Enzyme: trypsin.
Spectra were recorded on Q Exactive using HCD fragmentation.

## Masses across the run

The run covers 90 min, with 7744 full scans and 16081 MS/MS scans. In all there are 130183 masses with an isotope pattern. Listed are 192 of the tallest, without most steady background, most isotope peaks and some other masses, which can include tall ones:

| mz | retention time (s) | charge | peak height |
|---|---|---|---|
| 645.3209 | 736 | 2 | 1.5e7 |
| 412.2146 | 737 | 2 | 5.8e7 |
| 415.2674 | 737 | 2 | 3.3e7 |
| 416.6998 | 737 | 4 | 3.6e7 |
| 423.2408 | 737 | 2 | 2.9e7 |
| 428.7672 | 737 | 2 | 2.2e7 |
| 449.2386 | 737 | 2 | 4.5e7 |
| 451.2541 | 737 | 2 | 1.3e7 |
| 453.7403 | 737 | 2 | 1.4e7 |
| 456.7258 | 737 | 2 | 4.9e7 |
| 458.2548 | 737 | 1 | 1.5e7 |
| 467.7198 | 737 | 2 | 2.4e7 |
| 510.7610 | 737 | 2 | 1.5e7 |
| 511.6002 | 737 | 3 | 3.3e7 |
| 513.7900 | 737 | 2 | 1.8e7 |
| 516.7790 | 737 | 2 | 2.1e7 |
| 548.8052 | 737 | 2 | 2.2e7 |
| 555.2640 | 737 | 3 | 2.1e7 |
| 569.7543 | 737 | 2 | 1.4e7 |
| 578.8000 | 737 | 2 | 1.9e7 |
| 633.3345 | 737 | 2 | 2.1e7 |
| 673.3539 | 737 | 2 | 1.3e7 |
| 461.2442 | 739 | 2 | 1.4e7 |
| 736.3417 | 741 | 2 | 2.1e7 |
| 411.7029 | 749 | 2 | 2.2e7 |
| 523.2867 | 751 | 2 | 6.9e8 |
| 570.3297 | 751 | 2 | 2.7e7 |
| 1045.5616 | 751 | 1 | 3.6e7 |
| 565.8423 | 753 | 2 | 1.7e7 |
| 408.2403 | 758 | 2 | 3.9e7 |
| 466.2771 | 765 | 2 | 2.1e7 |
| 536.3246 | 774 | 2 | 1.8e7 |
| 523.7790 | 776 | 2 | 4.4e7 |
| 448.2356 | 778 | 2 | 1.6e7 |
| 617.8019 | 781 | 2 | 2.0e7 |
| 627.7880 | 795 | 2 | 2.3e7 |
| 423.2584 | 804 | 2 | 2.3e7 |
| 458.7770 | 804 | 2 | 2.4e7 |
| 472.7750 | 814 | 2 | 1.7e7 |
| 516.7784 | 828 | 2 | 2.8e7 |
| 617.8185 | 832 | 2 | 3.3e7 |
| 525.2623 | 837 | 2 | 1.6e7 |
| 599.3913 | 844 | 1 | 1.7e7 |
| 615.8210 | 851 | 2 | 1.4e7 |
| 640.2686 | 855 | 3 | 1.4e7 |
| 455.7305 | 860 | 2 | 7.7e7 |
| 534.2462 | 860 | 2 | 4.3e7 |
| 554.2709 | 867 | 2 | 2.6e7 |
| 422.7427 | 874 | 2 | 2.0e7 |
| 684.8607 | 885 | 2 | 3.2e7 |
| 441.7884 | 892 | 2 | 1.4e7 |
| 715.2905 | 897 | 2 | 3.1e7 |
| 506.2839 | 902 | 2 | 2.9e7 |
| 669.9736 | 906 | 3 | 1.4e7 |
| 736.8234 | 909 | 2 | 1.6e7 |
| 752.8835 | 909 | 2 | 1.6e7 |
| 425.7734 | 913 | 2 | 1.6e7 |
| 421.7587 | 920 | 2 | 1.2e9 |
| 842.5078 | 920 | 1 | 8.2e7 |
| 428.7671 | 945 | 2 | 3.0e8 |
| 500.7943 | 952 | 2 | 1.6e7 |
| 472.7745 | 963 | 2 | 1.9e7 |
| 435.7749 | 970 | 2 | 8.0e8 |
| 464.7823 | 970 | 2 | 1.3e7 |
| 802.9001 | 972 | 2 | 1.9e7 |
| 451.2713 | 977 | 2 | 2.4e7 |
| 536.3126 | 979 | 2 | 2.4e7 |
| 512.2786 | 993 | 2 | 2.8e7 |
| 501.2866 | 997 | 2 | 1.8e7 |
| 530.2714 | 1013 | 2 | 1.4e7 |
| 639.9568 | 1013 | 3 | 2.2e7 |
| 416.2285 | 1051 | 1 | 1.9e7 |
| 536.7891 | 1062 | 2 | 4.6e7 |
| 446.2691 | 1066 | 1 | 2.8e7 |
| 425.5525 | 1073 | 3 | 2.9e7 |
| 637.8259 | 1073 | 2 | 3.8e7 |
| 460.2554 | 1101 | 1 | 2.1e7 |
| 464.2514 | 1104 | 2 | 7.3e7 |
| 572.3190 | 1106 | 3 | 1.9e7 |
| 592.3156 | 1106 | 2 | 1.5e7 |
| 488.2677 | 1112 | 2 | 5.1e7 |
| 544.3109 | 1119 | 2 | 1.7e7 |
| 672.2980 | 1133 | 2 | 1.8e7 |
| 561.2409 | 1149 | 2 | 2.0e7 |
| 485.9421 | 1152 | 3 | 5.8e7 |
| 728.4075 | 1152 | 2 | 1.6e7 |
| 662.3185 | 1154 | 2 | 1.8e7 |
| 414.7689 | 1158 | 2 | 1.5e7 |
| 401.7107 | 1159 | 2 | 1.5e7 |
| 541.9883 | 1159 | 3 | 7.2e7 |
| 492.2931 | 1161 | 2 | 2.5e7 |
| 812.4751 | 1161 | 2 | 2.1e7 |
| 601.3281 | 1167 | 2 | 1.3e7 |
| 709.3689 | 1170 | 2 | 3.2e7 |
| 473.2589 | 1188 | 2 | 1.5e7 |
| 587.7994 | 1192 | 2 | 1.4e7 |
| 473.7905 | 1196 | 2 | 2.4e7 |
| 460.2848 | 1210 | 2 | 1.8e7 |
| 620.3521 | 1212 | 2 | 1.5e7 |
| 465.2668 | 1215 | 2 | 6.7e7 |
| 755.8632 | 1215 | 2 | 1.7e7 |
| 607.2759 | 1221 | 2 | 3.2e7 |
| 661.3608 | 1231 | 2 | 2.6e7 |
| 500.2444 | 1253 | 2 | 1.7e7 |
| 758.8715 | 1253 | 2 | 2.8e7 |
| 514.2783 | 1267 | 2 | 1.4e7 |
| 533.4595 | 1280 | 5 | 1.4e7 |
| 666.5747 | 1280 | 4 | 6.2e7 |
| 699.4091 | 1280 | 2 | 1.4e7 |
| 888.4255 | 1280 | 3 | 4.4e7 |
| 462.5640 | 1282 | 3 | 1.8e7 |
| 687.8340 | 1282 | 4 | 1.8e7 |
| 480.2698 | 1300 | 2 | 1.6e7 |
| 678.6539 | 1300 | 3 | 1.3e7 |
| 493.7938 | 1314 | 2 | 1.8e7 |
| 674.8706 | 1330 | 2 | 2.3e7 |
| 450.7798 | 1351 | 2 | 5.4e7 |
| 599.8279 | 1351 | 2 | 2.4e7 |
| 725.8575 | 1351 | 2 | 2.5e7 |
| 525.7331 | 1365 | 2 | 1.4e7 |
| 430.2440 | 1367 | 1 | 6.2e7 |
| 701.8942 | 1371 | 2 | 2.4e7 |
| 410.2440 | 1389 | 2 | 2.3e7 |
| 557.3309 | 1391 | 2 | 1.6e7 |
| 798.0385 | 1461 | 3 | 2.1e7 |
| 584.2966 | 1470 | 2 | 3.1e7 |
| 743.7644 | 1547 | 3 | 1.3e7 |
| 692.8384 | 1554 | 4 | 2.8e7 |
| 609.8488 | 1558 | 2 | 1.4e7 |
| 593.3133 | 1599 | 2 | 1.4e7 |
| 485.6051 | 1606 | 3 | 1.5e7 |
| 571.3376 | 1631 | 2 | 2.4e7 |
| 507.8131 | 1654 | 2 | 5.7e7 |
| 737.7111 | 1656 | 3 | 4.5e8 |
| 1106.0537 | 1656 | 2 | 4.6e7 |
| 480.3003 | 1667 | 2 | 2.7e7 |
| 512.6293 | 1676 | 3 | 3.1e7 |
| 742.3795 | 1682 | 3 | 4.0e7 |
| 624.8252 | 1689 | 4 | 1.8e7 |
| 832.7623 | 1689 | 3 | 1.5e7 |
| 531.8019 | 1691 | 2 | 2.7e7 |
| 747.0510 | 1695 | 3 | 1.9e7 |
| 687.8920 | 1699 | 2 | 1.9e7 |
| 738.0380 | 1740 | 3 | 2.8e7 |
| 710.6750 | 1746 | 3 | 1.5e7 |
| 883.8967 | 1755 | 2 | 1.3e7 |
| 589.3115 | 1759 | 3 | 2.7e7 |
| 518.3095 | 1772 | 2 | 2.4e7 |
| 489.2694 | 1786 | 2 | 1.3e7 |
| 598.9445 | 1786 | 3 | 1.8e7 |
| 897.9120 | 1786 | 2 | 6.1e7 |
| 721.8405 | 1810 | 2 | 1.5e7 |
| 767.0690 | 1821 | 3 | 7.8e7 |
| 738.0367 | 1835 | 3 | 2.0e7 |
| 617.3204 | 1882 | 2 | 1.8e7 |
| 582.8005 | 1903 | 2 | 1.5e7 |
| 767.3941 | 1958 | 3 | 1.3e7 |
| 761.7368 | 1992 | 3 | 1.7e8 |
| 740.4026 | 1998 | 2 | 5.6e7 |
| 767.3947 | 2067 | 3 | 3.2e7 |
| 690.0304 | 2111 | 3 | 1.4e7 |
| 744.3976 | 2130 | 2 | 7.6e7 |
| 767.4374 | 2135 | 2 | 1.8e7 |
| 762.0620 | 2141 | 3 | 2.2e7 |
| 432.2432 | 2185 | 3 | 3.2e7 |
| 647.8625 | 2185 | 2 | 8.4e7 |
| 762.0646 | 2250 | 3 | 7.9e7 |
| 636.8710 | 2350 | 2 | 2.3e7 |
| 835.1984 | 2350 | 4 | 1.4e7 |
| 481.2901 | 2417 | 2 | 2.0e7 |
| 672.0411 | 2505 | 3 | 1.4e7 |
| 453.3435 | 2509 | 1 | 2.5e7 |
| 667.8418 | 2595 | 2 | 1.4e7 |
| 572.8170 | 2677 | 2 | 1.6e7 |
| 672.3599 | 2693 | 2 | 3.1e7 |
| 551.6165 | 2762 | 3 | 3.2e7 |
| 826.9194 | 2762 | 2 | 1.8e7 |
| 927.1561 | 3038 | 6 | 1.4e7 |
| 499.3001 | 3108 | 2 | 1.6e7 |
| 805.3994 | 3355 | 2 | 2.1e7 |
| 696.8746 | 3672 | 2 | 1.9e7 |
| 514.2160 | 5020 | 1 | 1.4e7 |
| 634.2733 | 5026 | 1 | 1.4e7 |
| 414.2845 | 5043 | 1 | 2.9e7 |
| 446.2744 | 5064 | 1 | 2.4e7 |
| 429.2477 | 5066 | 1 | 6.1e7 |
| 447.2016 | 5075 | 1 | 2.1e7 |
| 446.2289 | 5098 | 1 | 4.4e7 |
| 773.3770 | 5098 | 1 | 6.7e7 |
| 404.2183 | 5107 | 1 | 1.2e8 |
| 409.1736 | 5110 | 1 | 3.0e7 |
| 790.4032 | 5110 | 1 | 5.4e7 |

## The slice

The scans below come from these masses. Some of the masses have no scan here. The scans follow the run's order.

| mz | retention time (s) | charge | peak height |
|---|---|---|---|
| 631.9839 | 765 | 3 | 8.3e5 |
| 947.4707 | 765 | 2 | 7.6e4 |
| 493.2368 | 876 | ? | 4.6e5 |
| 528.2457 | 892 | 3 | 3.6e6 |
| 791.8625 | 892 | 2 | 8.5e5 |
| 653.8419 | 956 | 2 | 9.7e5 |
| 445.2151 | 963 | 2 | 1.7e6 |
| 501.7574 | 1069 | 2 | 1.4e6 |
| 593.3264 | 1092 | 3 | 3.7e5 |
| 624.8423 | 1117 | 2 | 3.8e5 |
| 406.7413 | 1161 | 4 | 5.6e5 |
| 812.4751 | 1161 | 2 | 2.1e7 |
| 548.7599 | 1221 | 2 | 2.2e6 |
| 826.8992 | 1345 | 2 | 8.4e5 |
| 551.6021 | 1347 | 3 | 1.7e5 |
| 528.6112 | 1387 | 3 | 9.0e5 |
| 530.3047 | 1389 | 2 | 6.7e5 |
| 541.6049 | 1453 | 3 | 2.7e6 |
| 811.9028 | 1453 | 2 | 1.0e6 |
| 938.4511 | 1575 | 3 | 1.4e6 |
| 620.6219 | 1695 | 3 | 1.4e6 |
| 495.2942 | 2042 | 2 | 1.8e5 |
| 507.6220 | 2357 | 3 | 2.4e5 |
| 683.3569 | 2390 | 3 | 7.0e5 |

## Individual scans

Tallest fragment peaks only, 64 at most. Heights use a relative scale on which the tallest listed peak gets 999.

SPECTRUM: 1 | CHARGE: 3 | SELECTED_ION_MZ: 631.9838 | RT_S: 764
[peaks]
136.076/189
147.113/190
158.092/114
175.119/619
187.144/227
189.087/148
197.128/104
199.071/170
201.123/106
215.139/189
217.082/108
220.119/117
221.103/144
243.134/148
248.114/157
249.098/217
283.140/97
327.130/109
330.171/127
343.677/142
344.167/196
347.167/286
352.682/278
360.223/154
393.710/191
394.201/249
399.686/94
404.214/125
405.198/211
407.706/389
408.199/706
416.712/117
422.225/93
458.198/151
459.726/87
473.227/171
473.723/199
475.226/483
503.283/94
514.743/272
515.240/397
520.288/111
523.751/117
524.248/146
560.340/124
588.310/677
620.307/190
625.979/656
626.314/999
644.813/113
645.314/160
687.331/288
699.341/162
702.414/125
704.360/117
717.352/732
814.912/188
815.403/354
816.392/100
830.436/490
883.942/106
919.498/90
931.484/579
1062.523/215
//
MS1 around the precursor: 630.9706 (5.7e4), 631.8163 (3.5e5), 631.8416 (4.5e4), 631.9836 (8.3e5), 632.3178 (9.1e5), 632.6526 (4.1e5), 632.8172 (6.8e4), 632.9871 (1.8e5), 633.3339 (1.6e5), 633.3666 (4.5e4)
Proposed peptide: QHRPGQQMTLEIQGDR, 99%
Assigned peaks: 158.092 y1-17, 175.119 y1, 187.144 internal-TL-28, 197.128 internal-TL-18, 215.139 internal-TL, 243.134 internal-LE, 248.114 b2-18, 249.098 b2-17, 283.140 internal-PGQ, 343.677 b6-18^2, 344.167 b6-17^2, 347.167 y3, 352.682 b6^2, 404.214 b3-18, 405.198 b3-17, 407.706 b7-18^2, 408.199 b7-17^2, 416.712 b7^2, 422.225 b3, 458.198 y4-17, 473.227 b8-18^2, 473.723 b8-17^2, 475.226 y4, 523.751 b9-18^2, 524.248 b9-17^2, 588.310 y5, 625.979 p-18^3, 626.314 p-17^3, 644.813 b11-18^2, 645.314 b11-18^2 isotope, 687.331 b6-17, 699.341 y6-18, 704.360 b6, 717.352 y6, 814.912 y14^2, 830.436 y7, 931.484 y8, 1062.523 y9

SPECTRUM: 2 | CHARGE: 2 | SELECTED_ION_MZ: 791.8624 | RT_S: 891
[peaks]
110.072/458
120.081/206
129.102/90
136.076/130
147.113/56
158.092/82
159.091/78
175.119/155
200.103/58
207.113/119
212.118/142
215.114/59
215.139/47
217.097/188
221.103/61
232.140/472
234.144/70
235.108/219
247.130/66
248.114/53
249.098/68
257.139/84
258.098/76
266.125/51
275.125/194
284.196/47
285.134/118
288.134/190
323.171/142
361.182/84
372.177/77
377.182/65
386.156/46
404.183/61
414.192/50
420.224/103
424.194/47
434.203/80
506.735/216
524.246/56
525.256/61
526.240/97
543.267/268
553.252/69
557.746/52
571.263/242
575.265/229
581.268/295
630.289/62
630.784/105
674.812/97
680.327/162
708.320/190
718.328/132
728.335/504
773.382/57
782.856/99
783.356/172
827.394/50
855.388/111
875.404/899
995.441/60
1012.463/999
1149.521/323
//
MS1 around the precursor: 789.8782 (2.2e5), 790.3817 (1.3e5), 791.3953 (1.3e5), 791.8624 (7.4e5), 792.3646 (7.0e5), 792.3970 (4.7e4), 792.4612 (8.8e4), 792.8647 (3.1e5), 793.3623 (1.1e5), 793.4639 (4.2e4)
Proposed peptide: FSAQHHFFGYEGR, 99%
Assigned peaks: 110.072 imm(H), 120.081 imm(F), 136.076 imm(Y), 158.092 y1-17, 175.119 y1, 200.103 internal-AQ, 207.113 a2, 215.114 y2-17, 217.097 b2-18, 232.140 y2, 235.108 b2, 247.130 internal-HH-28, 257.139 internal-HF-28, 266.125 internal-QH, 275.125 internal-HH, 285.134 internal-HF, 288.134 b3-18, 361.182 y3, 424.194 internal-SAQH, 434.203 b4, 506.735 y8^2, 524.246 y4, 543.267 a5, 553.252 b5-18, 571.263 b5, 575.265 y9^2, 581.268 y5, 630.289 y10-18^2, 630.784 y10-17^2, 674.812 y11^2, 680.327 a6, 708.320 b6, 718.328 y12^2, 728.335 y6, 782.856 p-18^2, 783.356 p-17^2, 827.394 a7, 855.388 b7, 875.404 y7, 995.441 y8-17, 1012.463 y8, 1149.521 y9

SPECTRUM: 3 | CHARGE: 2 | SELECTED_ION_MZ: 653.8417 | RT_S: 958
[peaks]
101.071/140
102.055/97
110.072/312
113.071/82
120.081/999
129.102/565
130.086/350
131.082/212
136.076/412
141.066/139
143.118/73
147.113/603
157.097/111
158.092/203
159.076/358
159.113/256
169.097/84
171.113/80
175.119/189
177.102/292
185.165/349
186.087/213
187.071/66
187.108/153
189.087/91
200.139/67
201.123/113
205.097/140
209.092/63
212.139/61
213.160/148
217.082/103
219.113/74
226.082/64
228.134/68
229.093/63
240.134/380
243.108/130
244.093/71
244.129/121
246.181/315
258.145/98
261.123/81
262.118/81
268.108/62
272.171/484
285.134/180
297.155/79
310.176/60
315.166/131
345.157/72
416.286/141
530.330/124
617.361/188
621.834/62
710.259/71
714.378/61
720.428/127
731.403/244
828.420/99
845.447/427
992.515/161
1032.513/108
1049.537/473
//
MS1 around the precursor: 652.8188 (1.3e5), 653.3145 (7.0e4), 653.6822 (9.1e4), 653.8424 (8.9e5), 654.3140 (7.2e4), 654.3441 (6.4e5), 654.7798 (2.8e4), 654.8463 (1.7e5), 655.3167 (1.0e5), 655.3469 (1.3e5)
Proposed peptide: ASVGFNNSNGIVK, 99%
Assigned peaks: 120.081 imm(F), 129.102 y1-18, 130.086 y1-17, 131.082 a2, 141.066 b2-18, 143.118 internal-GI-28, 147.113 y1, 157.097 internal-VG, 159.076 b2, 159.113 internal-SV-28, 169.097 internal-SV-18, 171.113 internal-GI, 177.102 internal-GF-28, 185.165 internal-IV-28, 187.108 internal-SV, 205.097 internal-GF, 213.160 internal-IV, 229.093 internal-NN, 240.134 b3-18, 244.129 internal-SVG, 246.181 y2, 258.145 b3, 262.118 internal-FN, 297.155 b4-18, 315.166 b4, 416.286 y4, 530.330 y5, 617.361 y6, 714.378 y7-17, 731.403 y7, 828.420 y8-17, 845.447 y8, 992.515 y9, 1032.513 y10-17, 1049.537 y10

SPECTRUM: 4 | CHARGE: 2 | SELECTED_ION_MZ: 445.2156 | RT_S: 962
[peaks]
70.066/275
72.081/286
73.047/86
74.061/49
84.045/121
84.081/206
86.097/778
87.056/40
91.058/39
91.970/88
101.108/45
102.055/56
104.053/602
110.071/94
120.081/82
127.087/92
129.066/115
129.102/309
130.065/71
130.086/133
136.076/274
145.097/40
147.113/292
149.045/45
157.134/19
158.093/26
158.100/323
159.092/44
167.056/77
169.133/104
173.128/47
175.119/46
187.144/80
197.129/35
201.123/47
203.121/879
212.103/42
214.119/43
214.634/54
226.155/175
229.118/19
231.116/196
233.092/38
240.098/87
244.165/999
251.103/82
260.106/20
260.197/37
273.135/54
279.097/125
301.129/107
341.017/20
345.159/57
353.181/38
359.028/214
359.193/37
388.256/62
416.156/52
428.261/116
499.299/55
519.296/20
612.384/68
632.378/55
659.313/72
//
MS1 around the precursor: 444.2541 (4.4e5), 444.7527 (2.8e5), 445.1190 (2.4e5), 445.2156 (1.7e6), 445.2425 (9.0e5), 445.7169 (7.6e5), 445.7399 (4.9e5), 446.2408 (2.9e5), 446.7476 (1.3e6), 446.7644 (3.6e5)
Proposed peptide: MVNWDPK, 98%
Assigned peaks: 70.066 imm(P), 72.081 imm(V), 84.081 imm(K-17), 87.056 imm(N), 101.108 imm(K), 104.053 imm(M), 129.102 y1-18, 130.086 y1-17, 147.113 y1, 159.092 imm(W), 203.121 a2, 214.119 internal-VN, 226.155 y2-18, 231.116 b2, 244.165 y2, 273.135 internal-NW-28, 301.129 internal-NW, 345.159 b3, 359.193 y3, 416.156 internal-NWD, 659.313 y5

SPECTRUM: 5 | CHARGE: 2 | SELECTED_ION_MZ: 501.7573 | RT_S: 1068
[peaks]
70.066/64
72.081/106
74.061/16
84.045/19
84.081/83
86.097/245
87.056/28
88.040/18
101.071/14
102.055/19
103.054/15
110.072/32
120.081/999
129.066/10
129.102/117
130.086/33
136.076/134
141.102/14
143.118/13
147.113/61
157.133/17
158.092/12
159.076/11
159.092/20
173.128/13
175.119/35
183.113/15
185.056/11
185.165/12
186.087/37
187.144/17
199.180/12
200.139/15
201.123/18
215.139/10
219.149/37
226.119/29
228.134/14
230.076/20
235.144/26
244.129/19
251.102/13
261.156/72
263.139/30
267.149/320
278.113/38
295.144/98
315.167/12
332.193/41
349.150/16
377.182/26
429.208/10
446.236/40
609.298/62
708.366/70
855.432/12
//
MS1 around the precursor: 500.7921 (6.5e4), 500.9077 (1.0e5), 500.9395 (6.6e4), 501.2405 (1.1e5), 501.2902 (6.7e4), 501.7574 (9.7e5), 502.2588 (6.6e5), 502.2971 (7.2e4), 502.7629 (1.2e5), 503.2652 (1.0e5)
Proposed peptide: FFVYNANK, 99%
Assigned peaks: 72.081 imm(V), 84.081 imm(K-17), 87.056 imm(N), 120.081 imm(F), 129.102 y1-18, 130.086 y1-17, 136.076 imm(Y), 147.113 y1, 158.092 internal-NA-28, 186.087 internal-NA, 235.144 internal-VY-28, 244.129 y2-17, 261.156 y2, 263.139 internal-VY, 267.149 a2, 278.113 internal-YN, 295.144 b2, 315.167 y3-17, 332.193 y3, 349.150 internal-YNA, 377.182 internal-VYN, 429.208 y4-17, 446.236 y4, 609.298 y5, 708.366 y6, 855.432 y7

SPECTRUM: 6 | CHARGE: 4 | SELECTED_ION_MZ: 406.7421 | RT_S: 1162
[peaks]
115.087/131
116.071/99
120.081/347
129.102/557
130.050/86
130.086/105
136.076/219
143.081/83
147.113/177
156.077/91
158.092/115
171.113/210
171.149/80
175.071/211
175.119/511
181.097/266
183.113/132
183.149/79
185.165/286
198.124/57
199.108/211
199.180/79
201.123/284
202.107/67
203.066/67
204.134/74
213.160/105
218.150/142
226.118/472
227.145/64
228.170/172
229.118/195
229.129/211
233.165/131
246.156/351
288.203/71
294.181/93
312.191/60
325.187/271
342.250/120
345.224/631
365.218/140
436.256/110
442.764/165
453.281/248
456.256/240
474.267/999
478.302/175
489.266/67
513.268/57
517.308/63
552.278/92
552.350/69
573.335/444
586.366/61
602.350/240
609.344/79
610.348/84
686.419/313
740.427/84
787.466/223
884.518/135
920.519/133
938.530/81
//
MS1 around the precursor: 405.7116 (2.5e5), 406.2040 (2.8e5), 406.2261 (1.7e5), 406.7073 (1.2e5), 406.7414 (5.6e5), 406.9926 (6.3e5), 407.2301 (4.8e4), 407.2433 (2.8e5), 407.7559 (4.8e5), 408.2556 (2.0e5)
Proposed peptide: KVPQVSTPTLVEVAR, 99%
Assigned peaks: 158.092 y1-17, 171.113 internal-VA, 175.119 y1, 181.097 internal-TP-18, 185.165 internal-LV-28, 198.124 internal-PQ-28, 199.108 internal-TP, 201.123 internal-VE-28, 213.160 internal-LV, 226.118 internal-PQ, 227.145 b4^2, 228.170 b2, 229.118 internal-VE, 229.129 y2-17, 246.156 y2, 294.181 internal-PTL-18, 312.191 internal-PTL, 325.187 internal-VPQ, 345.224 y3, 436.256 b4-17, 442.764 y8^2, 453.281 b4, 456.256 y4-18, 474.267 y4, 513.268 internal-PQVST, 517.308 b10-18^2, 552.350 b5, 573.335 y5, 686.419 y6, 740.427 b7, 787.466 y7, 884.518 y8, 920.519 b9-18, 938.530 b9

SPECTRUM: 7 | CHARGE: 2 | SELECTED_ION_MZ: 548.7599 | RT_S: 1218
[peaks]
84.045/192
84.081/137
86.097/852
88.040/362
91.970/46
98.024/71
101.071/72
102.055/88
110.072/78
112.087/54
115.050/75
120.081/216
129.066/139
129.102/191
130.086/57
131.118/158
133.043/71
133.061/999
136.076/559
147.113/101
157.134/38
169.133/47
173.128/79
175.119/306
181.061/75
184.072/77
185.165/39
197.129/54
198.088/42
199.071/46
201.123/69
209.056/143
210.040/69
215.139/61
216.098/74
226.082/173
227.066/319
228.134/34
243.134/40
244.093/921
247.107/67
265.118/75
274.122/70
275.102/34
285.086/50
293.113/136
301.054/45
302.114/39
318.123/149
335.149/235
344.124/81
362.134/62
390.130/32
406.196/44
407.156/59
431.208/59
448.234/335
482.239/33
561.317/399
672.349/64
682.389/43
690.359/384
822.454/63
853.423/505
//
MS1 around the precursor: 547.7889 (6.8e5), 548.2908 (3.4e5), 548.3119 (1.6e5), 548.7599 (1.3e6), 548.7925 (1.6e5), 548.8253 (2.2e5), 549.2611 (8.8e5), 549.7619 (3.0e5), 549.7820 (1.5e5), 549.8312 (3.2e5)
Proposed peptide: DQYELLC[Carbamidomethyl]R, 99%
Assigned peaks: 84.045 imm(E-18), 86.097 imm(L/I), 88.040 a1, 101.071 imm(Q), 102.055 imm(E), 112.087 imm(R-17), 133.043 imm(C(cam)), 136.076 imm(Y), 175.119 y1, 215.139 internal-EL-28, 216.098 a2, 226.082 b2-18, 227.066 b2-17, 243.134 internal-EL, 244.093 b2, 265.118 internal-YE-28, 274.122 internal-LC[Carbamidomethyl], 275.102 internal-YE-18, 293.113 internal-YE, 318.123 y2-17, 335.149 y2, 390.130 b3-17, 406.196 internal-YEL, 407.156 b3, 431.208 y3-17, 448.234 y3, 482.239 y7-18^2, 561.317 y4, 672.349 y5-18, 690.359 y5, 853.423 y6

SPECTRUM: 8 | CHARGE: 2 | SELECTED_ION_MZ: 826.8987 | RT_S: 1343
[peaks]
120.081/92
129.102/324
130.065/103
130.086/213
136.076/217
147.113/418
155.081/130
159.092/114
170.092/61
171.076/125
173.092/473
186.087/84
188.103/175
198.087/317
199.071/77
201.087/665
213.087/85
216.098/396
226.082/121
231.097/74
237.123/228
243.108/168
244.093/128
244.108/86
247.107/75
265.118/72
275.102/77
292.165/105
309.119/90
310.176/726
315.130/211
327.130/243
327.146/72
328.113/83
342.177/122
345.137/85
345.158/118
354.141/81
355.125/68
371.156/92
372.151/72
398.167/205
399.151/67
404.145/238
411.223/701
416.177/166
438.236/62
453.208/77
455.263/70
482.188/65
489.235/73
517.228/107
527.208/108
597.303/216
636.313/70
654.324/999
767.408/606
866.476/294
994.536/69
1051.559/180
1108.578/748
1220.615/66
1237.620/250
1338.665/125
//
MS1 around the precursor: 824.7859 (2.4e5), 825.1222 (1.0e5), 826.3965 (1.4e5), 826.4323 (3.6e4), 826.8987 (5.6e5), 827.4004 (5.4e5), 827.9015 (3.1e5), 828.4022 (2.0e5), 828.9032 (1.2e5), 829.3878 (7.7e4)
Proposed peptide: AENTEGGQVIGWTYK, 99%
Assigned peaks: 129.102 y1-18, 130.086 y1-17, 136.076 imm(Y), 147.113 y1, 159.092 imm(W), 173.092 a2, 186.087 internal-GQ, 188.103 internal-NT-28, 198.087 internal-NT-18, 201.087 b2, 213.087 internal-TE-18, 216.098 internal-NT, 226.082 internal-EN-18, 231.097 internal-TE, 237.123 internal-TY-28, 243.108 internal-GGQ, 244.093 internal-EN, 244.108 internal-GW, 247.107 internal-TY-18, 265.118 internal-TY, 292.165 y2-18, 310.176 y2, 315.130 b3, 327.146 internal-GWT-18, 342.177 internal-GGQV, 345.158 internal-GWT, 372.151 internal-EGGQ, 398.167 b4-18, 399.151 b4-17, 411.223 y3, 416.177 b4, 527.208 b5-18, 597.303 y4, 636.313 y5-18, 654.324 y5, 767.408 y6, 866.476 y7, 994.536 y8, 1051.559 y9, 1108.578 y10, 1237.620 y11, 1338.665 y12

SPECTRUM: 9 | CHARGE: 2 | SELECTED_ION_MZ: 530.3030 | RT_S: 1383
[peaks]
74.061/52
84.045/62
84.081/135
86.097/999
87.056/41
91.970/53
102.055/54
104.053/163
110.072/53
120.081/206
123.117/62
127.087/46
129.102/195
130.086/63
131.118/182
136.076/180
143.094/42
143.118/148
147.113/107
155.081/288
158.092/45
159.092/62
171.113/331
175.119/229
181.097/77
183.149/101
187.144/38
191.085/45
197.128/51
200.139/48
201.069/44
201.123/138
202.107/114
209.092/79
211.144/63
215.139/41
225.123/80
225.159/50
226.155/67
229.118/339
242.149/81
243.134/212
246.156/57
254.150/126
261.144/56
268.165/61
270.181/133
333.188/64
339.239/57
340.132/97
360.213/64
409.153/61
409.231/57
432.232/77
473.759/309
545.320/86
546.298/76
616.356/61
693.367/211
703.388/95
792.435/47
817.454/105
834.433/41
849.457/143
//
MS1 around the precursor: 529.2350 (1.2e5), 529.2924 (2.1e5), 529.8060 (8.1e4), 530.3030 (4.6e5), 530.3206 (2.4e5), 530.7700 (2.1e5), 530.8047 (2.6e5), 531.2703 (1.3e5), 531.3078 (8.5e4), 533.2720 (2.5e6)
Proposed peptide: LPGVFNVSAR, 99%
Assigned peaks: 86.097 imm(L/I), 87.056 imm(N), 120.081 imm(F), 158.092 y1-17, 175.119 y1, 183.149 a2, 211.144 b2, 246.156 y2, 254.150 internal-PGV, 268.165 b3, 333.188 y3, 473.759 y9^2, 546.298 y5, 693.367 y6, 792.435 y7, 849.457 y8

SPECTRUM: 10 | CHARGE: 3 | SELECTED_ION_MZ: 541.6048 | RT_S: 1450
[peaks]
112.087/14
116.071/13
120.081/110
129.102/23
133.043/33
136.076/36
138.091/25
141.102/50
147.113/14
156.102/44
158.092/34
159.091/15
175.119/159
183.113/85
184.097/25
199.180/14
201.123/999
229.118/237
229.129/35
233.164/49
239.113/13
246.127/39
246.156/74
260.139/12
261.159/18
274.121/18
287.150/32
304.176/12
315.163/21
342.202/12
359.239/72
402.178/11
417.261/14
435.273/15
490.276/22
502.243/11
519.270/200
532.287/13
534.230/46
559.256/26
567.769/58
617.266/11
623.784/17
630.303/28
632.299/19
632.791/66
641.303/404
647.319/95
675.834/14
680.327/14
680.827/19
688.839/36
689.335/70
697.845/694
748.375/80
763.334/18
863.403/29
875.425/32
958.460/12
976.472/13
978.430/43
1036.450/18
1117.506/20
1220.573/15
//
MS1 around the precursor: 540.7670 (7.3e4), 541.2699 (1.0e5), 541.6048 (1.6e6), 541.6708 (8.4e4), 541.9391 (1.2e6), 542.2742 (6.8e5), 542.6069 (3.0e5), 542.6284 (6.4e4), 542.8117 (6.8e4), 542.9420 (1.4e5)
Proposed peptide: DLLFRDDTQC[Carbamidomethyl]LAR, 99%
Assigned peaks: 112.087 imm(R-17), 120.081 imm(F), 133.043 imm(C(cam)), 158.092 y1-17, 175.119 y1, 201.123 a2, 229.118 b2, 229.129 y2-17, 233.164 internal-LF-28, 246.127 internal-C[Carbamidomethyl]L-28, 246.156 y2, 260.139 y4^2, 261.159 internal-LF, 274.121 internal-C[Carbamidomethyl]L, 304.176 internal-FR, 342.202 b3, 359.239 y3, 402.178 internal-QC[Carbamidomethyl]L, 417.261 internal-LFR, 502.243 y4-17, 519.270 y4, 532.287 internal-LFRD, 534.230 internal-FRDD, 559.256 y9-17^2, 567.769 y9^2, 623.784 b10-18^2, 630.303 y5-17, 632.299 y10-18^2, 641.303 y10^2, 680.327 b11-18^2, 680.827 b11-18^2 isotope, 688.839 y11-18^2, 697.845 y11^2, 748.375 y6, 863.403 y7, 875.425 b7, 958.460 b8-18, 976.472 b8, 978.430 y8, 1117.506 y9-17

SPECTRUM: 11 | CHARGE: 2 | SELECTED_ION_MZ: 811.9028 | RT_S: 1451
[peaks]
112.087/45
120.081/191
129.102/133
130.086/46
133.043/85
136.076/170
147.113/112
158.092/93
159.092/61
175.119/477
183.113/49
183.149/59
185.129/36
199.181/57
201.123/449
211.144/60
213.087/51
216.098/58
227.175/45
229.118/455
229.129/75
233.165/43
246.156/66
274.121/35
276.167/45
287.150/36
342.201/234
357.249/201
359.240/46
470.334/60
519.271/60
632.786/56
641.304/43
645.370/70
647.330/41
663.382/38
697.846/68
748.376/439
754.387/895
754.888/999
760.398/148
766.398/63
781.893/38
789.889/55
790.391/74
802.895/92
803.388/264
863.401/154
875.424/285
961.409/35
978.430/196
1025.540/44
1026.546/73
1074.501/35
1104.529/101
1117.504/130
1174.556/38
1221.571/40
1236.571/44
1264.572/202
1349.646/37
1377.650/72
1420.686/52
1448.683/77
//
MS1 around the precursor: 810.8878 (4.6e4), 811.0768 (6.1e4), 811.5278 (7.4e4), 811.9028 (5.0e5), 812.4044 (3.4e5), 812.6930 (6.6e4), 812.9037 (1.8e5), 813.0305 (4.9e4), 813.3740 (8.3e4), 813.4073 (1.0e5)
Same neutral mass as scan 10, at another charge and at about the same time. Shared peaks include that scan's y2, y3, y4, y6, y7, y8, y10^2 and y11^2.
Proposed peptide: DLLFRDDTQC[Carbamidomethyl]LAR, 99%
Assigned peaks: 112.087 imm(R-17), 120.081 imm(F), 133.043 imm(C(cam)), 158.092 y1-17, 175.119 y1, 185.129 internal-LA, 199.181 internal-LL-28, 201.123 a2, 227.175 internal-LL, 229.118 b2, 229.129 y2-17, 246.156 y2, 274.121 internal-C[Carbamidomethyl]L, 342.201 b3, 359.240 y3, 519.271 y4, 632.786 b10^2, 641.304 y10^2, 645.370 b5, 647.330 y5, 697.846 y11^2, 748.376 y6, 754.387 y12^2, 754.888 y12^2 isotope, 760.398 b6, 802.895 p-18^2, 803.388 p-17^2, 863.401 y7, 875.424 b7, 961.409 y8-17, 978.430 y8, 1104.529 b9, 1117.504 y9-17, 1236.571 a10, 1264.572 b10, 1349.646 a11, 1377.650 b11, 1420.686 a12, 1448.683 b12

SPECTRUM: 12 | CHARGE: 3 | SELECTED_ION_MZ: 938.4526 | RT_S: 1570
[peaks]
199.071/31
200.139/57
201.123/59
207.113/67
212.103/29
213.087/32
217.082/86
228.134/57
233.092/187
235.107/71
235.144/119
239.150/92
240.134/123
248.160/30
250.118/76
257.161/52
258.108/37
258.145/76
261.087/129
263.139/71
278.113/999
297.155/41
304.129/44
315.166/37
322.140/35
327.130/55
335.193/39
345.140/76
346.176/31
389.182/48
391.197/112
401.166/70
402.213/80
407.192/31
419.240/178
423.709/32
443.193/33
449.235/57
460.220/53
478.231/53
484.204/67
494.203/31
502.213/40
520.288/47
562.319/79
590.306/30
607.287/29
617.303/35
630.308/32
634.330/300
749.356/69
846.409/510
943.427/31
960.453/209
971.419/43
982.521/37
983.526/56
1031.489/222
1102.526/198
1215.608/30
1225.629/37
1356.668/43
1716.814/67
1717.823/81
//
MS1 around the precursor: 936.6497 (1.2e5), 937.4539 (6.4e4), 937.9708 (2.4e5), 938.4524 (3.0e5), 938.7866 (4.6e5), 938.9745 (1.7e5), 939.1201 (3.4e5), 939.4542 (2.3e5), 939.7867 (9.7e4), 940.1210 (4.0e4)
Proposed peptide: YNISFSEQKPSTDTIAANPDNTPFR, 99%
Assigned peaks: 199.071 internal-SE-18, 200.139 internal-NI-28, 201.123 internal-IS, 207.113 internal-SF-28, 212.103 internal-NP, 213.087 internal-PD, 217.082 internal-SE, 228.134 internal-NI, 235.107 internal-SF, 250.118 a2, 257.161 internal-QK, 258.108 internal-EQ, 261.087 b2-17, 278.113 b2, 297.155 internal-NIS-18, 304.129 internal-SFS-18, 315.166 internal-NIS, 322.140 internal-SFS, 327.130 internal-NPD, 345.140 internal-SEQ, 346.176 internal-TPF, 391.197 b3, 401.166 internal-PSTD, 402.213 y3-17, 419.240 y3, 423.709 y7^2, 460.220 b4-18, 478.231 b4, 502.213 internal-PSTDT, 520.288 y4, 607.287 b5-18, 617.303 y5-17, 634.330 y5, 749.356 y6, 846.409 y7, 943.427 y8-17, 960.453 y8, 1031.489 y9, 1102.526 y10, 1215.608 y11, 1716.814 y16, 1717.823 y16 isotope

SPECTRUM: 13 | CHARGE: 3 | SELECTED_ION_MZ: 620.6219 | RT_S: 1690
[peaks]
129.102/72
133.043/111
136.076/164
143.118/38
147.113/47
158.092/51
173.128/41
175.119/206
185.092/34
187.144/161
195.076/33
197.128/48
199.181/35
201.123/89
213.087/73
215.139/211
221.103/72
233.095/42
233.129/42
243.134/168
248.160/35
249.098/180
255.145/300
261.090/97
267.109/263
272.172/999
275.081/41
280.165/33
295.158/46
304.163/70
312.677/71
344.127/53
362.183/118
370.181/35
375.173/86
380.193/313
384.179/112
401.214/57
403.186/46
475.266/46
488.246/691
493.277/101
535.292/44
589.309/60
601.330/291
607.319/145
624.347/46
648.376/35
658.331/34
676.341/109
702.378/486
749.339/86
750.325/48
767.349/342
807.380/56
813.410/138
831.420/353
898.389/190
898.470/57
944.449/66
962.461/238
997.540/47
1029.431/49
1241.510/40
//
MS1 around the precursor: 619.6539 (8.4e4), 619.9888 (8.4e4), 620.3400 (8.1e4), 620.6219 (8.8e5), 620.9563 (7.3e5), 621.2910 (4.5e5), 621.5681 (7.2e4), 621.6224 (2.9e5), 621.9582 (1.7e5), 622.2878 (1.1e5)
Proposed peptide: EHILNC[Carbamidomethyl]MMETISEPR, 99%
Assigned peaks: 133.043 imm(C(cam)), 158.092 y1-17, 173.128 internal-IS-28, 175.119 y1, 187.144 internal-TI-28, 197.128 internal-TI-18, 201.123 internal-IS, 215.139 internal-TI, 233.095 internal-ME-28, 249.098 b2-18, 255.145 y2-17, 261.090 internal-ME, 267.109 b2, 272.172 y2, 275.081 internal-NC[Carbamidomethyl], 295.158 b5-18^2, 304.163 b5^2, 362.183 b3-18, 375.173 b6-18^2, 380.193 b3, 384.179 b6^2, 401.214 y3, 475.266 b4-18, 488.246 y4, 493.277 b4, 589.309 b5-18, 601.330 y5, 607.319 b5, 702.378 y6, 749.339 b6-18, 750.325 b6-17, 767.349 b6, 813.410 y7-18, 831.420 y7, 898.389 b7, 944.449 y8-18, 962.461 y8, 1029.431 b8, 1241.510 b10-18

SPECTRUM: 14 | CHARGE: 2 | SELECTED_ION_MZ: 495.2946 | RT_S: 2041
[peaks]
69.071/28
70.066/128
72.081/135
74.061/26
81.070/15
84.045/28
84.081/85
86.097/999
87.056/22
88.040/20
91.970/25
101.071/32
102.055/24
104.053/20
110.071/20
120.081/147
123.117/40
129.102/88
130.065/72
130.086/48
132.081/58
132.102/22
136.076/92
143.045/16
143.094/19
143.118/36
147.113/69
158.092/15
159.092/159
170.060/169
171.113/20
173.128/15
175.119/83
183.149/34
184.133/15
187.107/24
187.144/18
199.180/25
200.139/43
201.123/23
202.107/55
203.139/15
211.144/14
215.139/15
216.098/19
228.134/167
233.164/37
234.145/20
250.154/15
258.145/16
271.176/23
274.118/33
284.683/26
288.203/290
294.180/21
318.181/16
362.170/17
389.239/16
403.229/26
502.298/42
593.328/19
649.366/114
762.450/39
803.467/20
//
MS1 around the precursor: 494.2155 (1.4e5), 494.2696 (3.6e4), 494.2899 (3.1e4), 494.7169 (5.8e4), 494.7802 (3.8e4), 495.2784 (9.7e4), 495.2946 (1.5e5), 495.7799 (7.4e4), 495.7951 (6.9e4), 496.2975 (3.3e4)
Proposed peptide: GGIIFVDLR, 99%
Assigned peaks: 72.081 imm(V), 86.097 imm(L/I), 87.056 a2, 88.040 imm(D), 120.081 imm(F), 143.118 internal-GI-28, 158.092 y1-17, 171.113 internal-GI, 175.119 y1, 200.139 a3, 228.134 b3, 271.176 y2-17, 288.203 y2, 362.170 internal-FVD, 403.229 y3, 502.298 y4, 649.366 y5, 762.450 y6

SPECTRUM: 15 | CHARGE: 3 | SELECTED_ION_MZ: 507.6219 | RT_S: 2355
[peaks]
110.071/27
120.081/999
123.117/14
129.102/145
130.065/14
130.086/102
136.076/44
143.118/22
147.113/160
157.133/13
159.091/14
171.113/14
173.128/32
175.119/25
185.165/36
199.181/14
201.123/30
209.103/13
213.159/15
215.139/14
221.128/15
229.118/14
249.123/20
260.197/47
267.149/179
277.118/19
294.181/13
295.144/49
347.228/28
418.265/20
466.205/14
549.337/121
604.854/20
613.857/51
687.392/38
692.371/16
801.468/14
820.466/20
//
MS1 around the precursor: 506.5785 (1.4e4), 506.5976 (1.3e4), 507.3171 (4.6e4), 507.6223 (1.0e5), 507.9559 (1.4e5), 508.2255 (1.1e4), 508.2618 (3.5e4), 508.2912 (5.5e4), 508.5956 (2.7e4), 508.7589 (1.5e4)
Proposed peptide: FFEPLRDVVASLK, 95%
Assigned peaks: 120.081 imm(F), 129.102 y1-18, 130.086 y1-17, 143.118 internal-VA-28, 147.113 y1, 171.113 internal-VA, 201.123 y4-17^2, 249.123 internal-FE-28, 260.197 y2, 267.149 a2, 277.118 internal-FE, 295.144 b2, 347.228 y3, 418.265 y4, 549.337 y10^2, 604.854 y11-18^2, 613.857 y11^2, 687.392 y12^2

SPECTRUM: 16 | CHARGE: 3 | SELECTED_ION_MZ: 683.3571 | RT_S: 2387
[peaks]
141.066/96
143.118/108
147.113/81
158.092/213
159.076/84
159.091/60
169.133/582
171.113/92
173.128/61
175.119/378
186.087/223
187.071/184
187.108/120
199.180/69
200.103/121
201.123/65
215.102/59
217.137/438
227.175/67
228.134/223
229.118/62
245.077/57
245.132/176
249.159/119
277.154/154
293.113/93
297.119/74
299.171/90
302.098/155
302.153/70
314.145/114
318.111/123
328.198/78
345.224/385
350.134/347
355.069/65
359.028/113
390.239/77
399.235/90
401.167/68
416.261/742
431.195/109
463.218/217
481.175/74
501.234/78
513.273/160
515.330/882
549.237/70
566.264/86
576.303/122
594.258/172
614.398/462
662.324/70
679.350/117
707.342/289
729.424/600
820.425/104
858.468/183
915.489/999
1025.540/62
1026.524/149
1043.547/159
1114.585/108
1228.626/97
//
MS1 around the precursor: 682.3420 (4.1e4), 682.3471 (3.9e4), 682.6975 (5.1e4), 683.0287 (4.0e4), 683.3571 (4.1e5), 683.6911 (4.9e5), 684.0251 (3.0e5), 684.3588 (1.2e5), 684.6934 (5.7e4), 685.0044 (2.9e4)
Proposed peptide: not identified

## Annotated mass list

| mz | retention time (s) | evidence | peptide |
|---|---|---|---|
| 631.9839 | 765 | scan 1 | QHRPGQQMTLEIQGDR |
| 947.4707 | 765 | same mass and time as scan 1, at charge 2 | QHRPGQQMTLEIQGDR |
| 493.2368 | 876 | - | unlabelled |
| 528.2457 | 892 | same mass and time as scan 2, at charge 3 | FSAQHHFFGYEGR |
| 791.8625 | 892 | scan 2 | FSAQHHFFGYEGR |
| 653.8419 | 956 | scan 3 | ASVGFNNSNGIVK |
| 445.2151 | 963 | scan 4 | MVNWDPK |
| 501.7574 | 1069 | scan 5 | FFVYNANK |
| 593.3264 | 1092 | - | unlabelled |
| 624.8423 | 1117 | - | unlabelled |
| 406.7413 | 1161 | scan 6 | KVPQVSTPTLVEVAR |
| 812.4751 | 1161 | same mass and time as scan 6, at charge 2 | KVPQVSTPTLVEVAR |
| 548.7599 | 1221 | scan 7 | DQYELLC[Carbamidomethyl]R |
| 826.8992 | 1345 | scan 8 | AENTEGGQVIGWTYK |
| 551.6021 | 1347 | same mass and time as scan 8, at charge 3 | AENTEGGQVIGWTYK |
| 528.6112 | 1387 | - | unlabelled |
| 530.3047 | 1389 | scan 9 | LPGVFNVSAR |
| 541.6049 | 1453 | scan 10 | DLLFRDDTQC[Carbamidomethyl]LAR |
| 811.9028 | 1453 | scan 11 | DLLFRDDTQC[Carbamidomethyl]LAR |
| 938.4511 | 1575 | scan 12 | YNISFSEQKPSTDTIAANPDNTPFR |
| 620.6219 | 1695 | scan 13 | EHILNC[Carbamidomethyl]MMETISEPR |
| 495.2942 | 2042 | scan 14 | GGIIFVDLR |
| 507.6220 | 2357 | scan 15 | FFEPLRDVVASLK |
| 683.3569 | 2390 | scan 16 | unlabelled |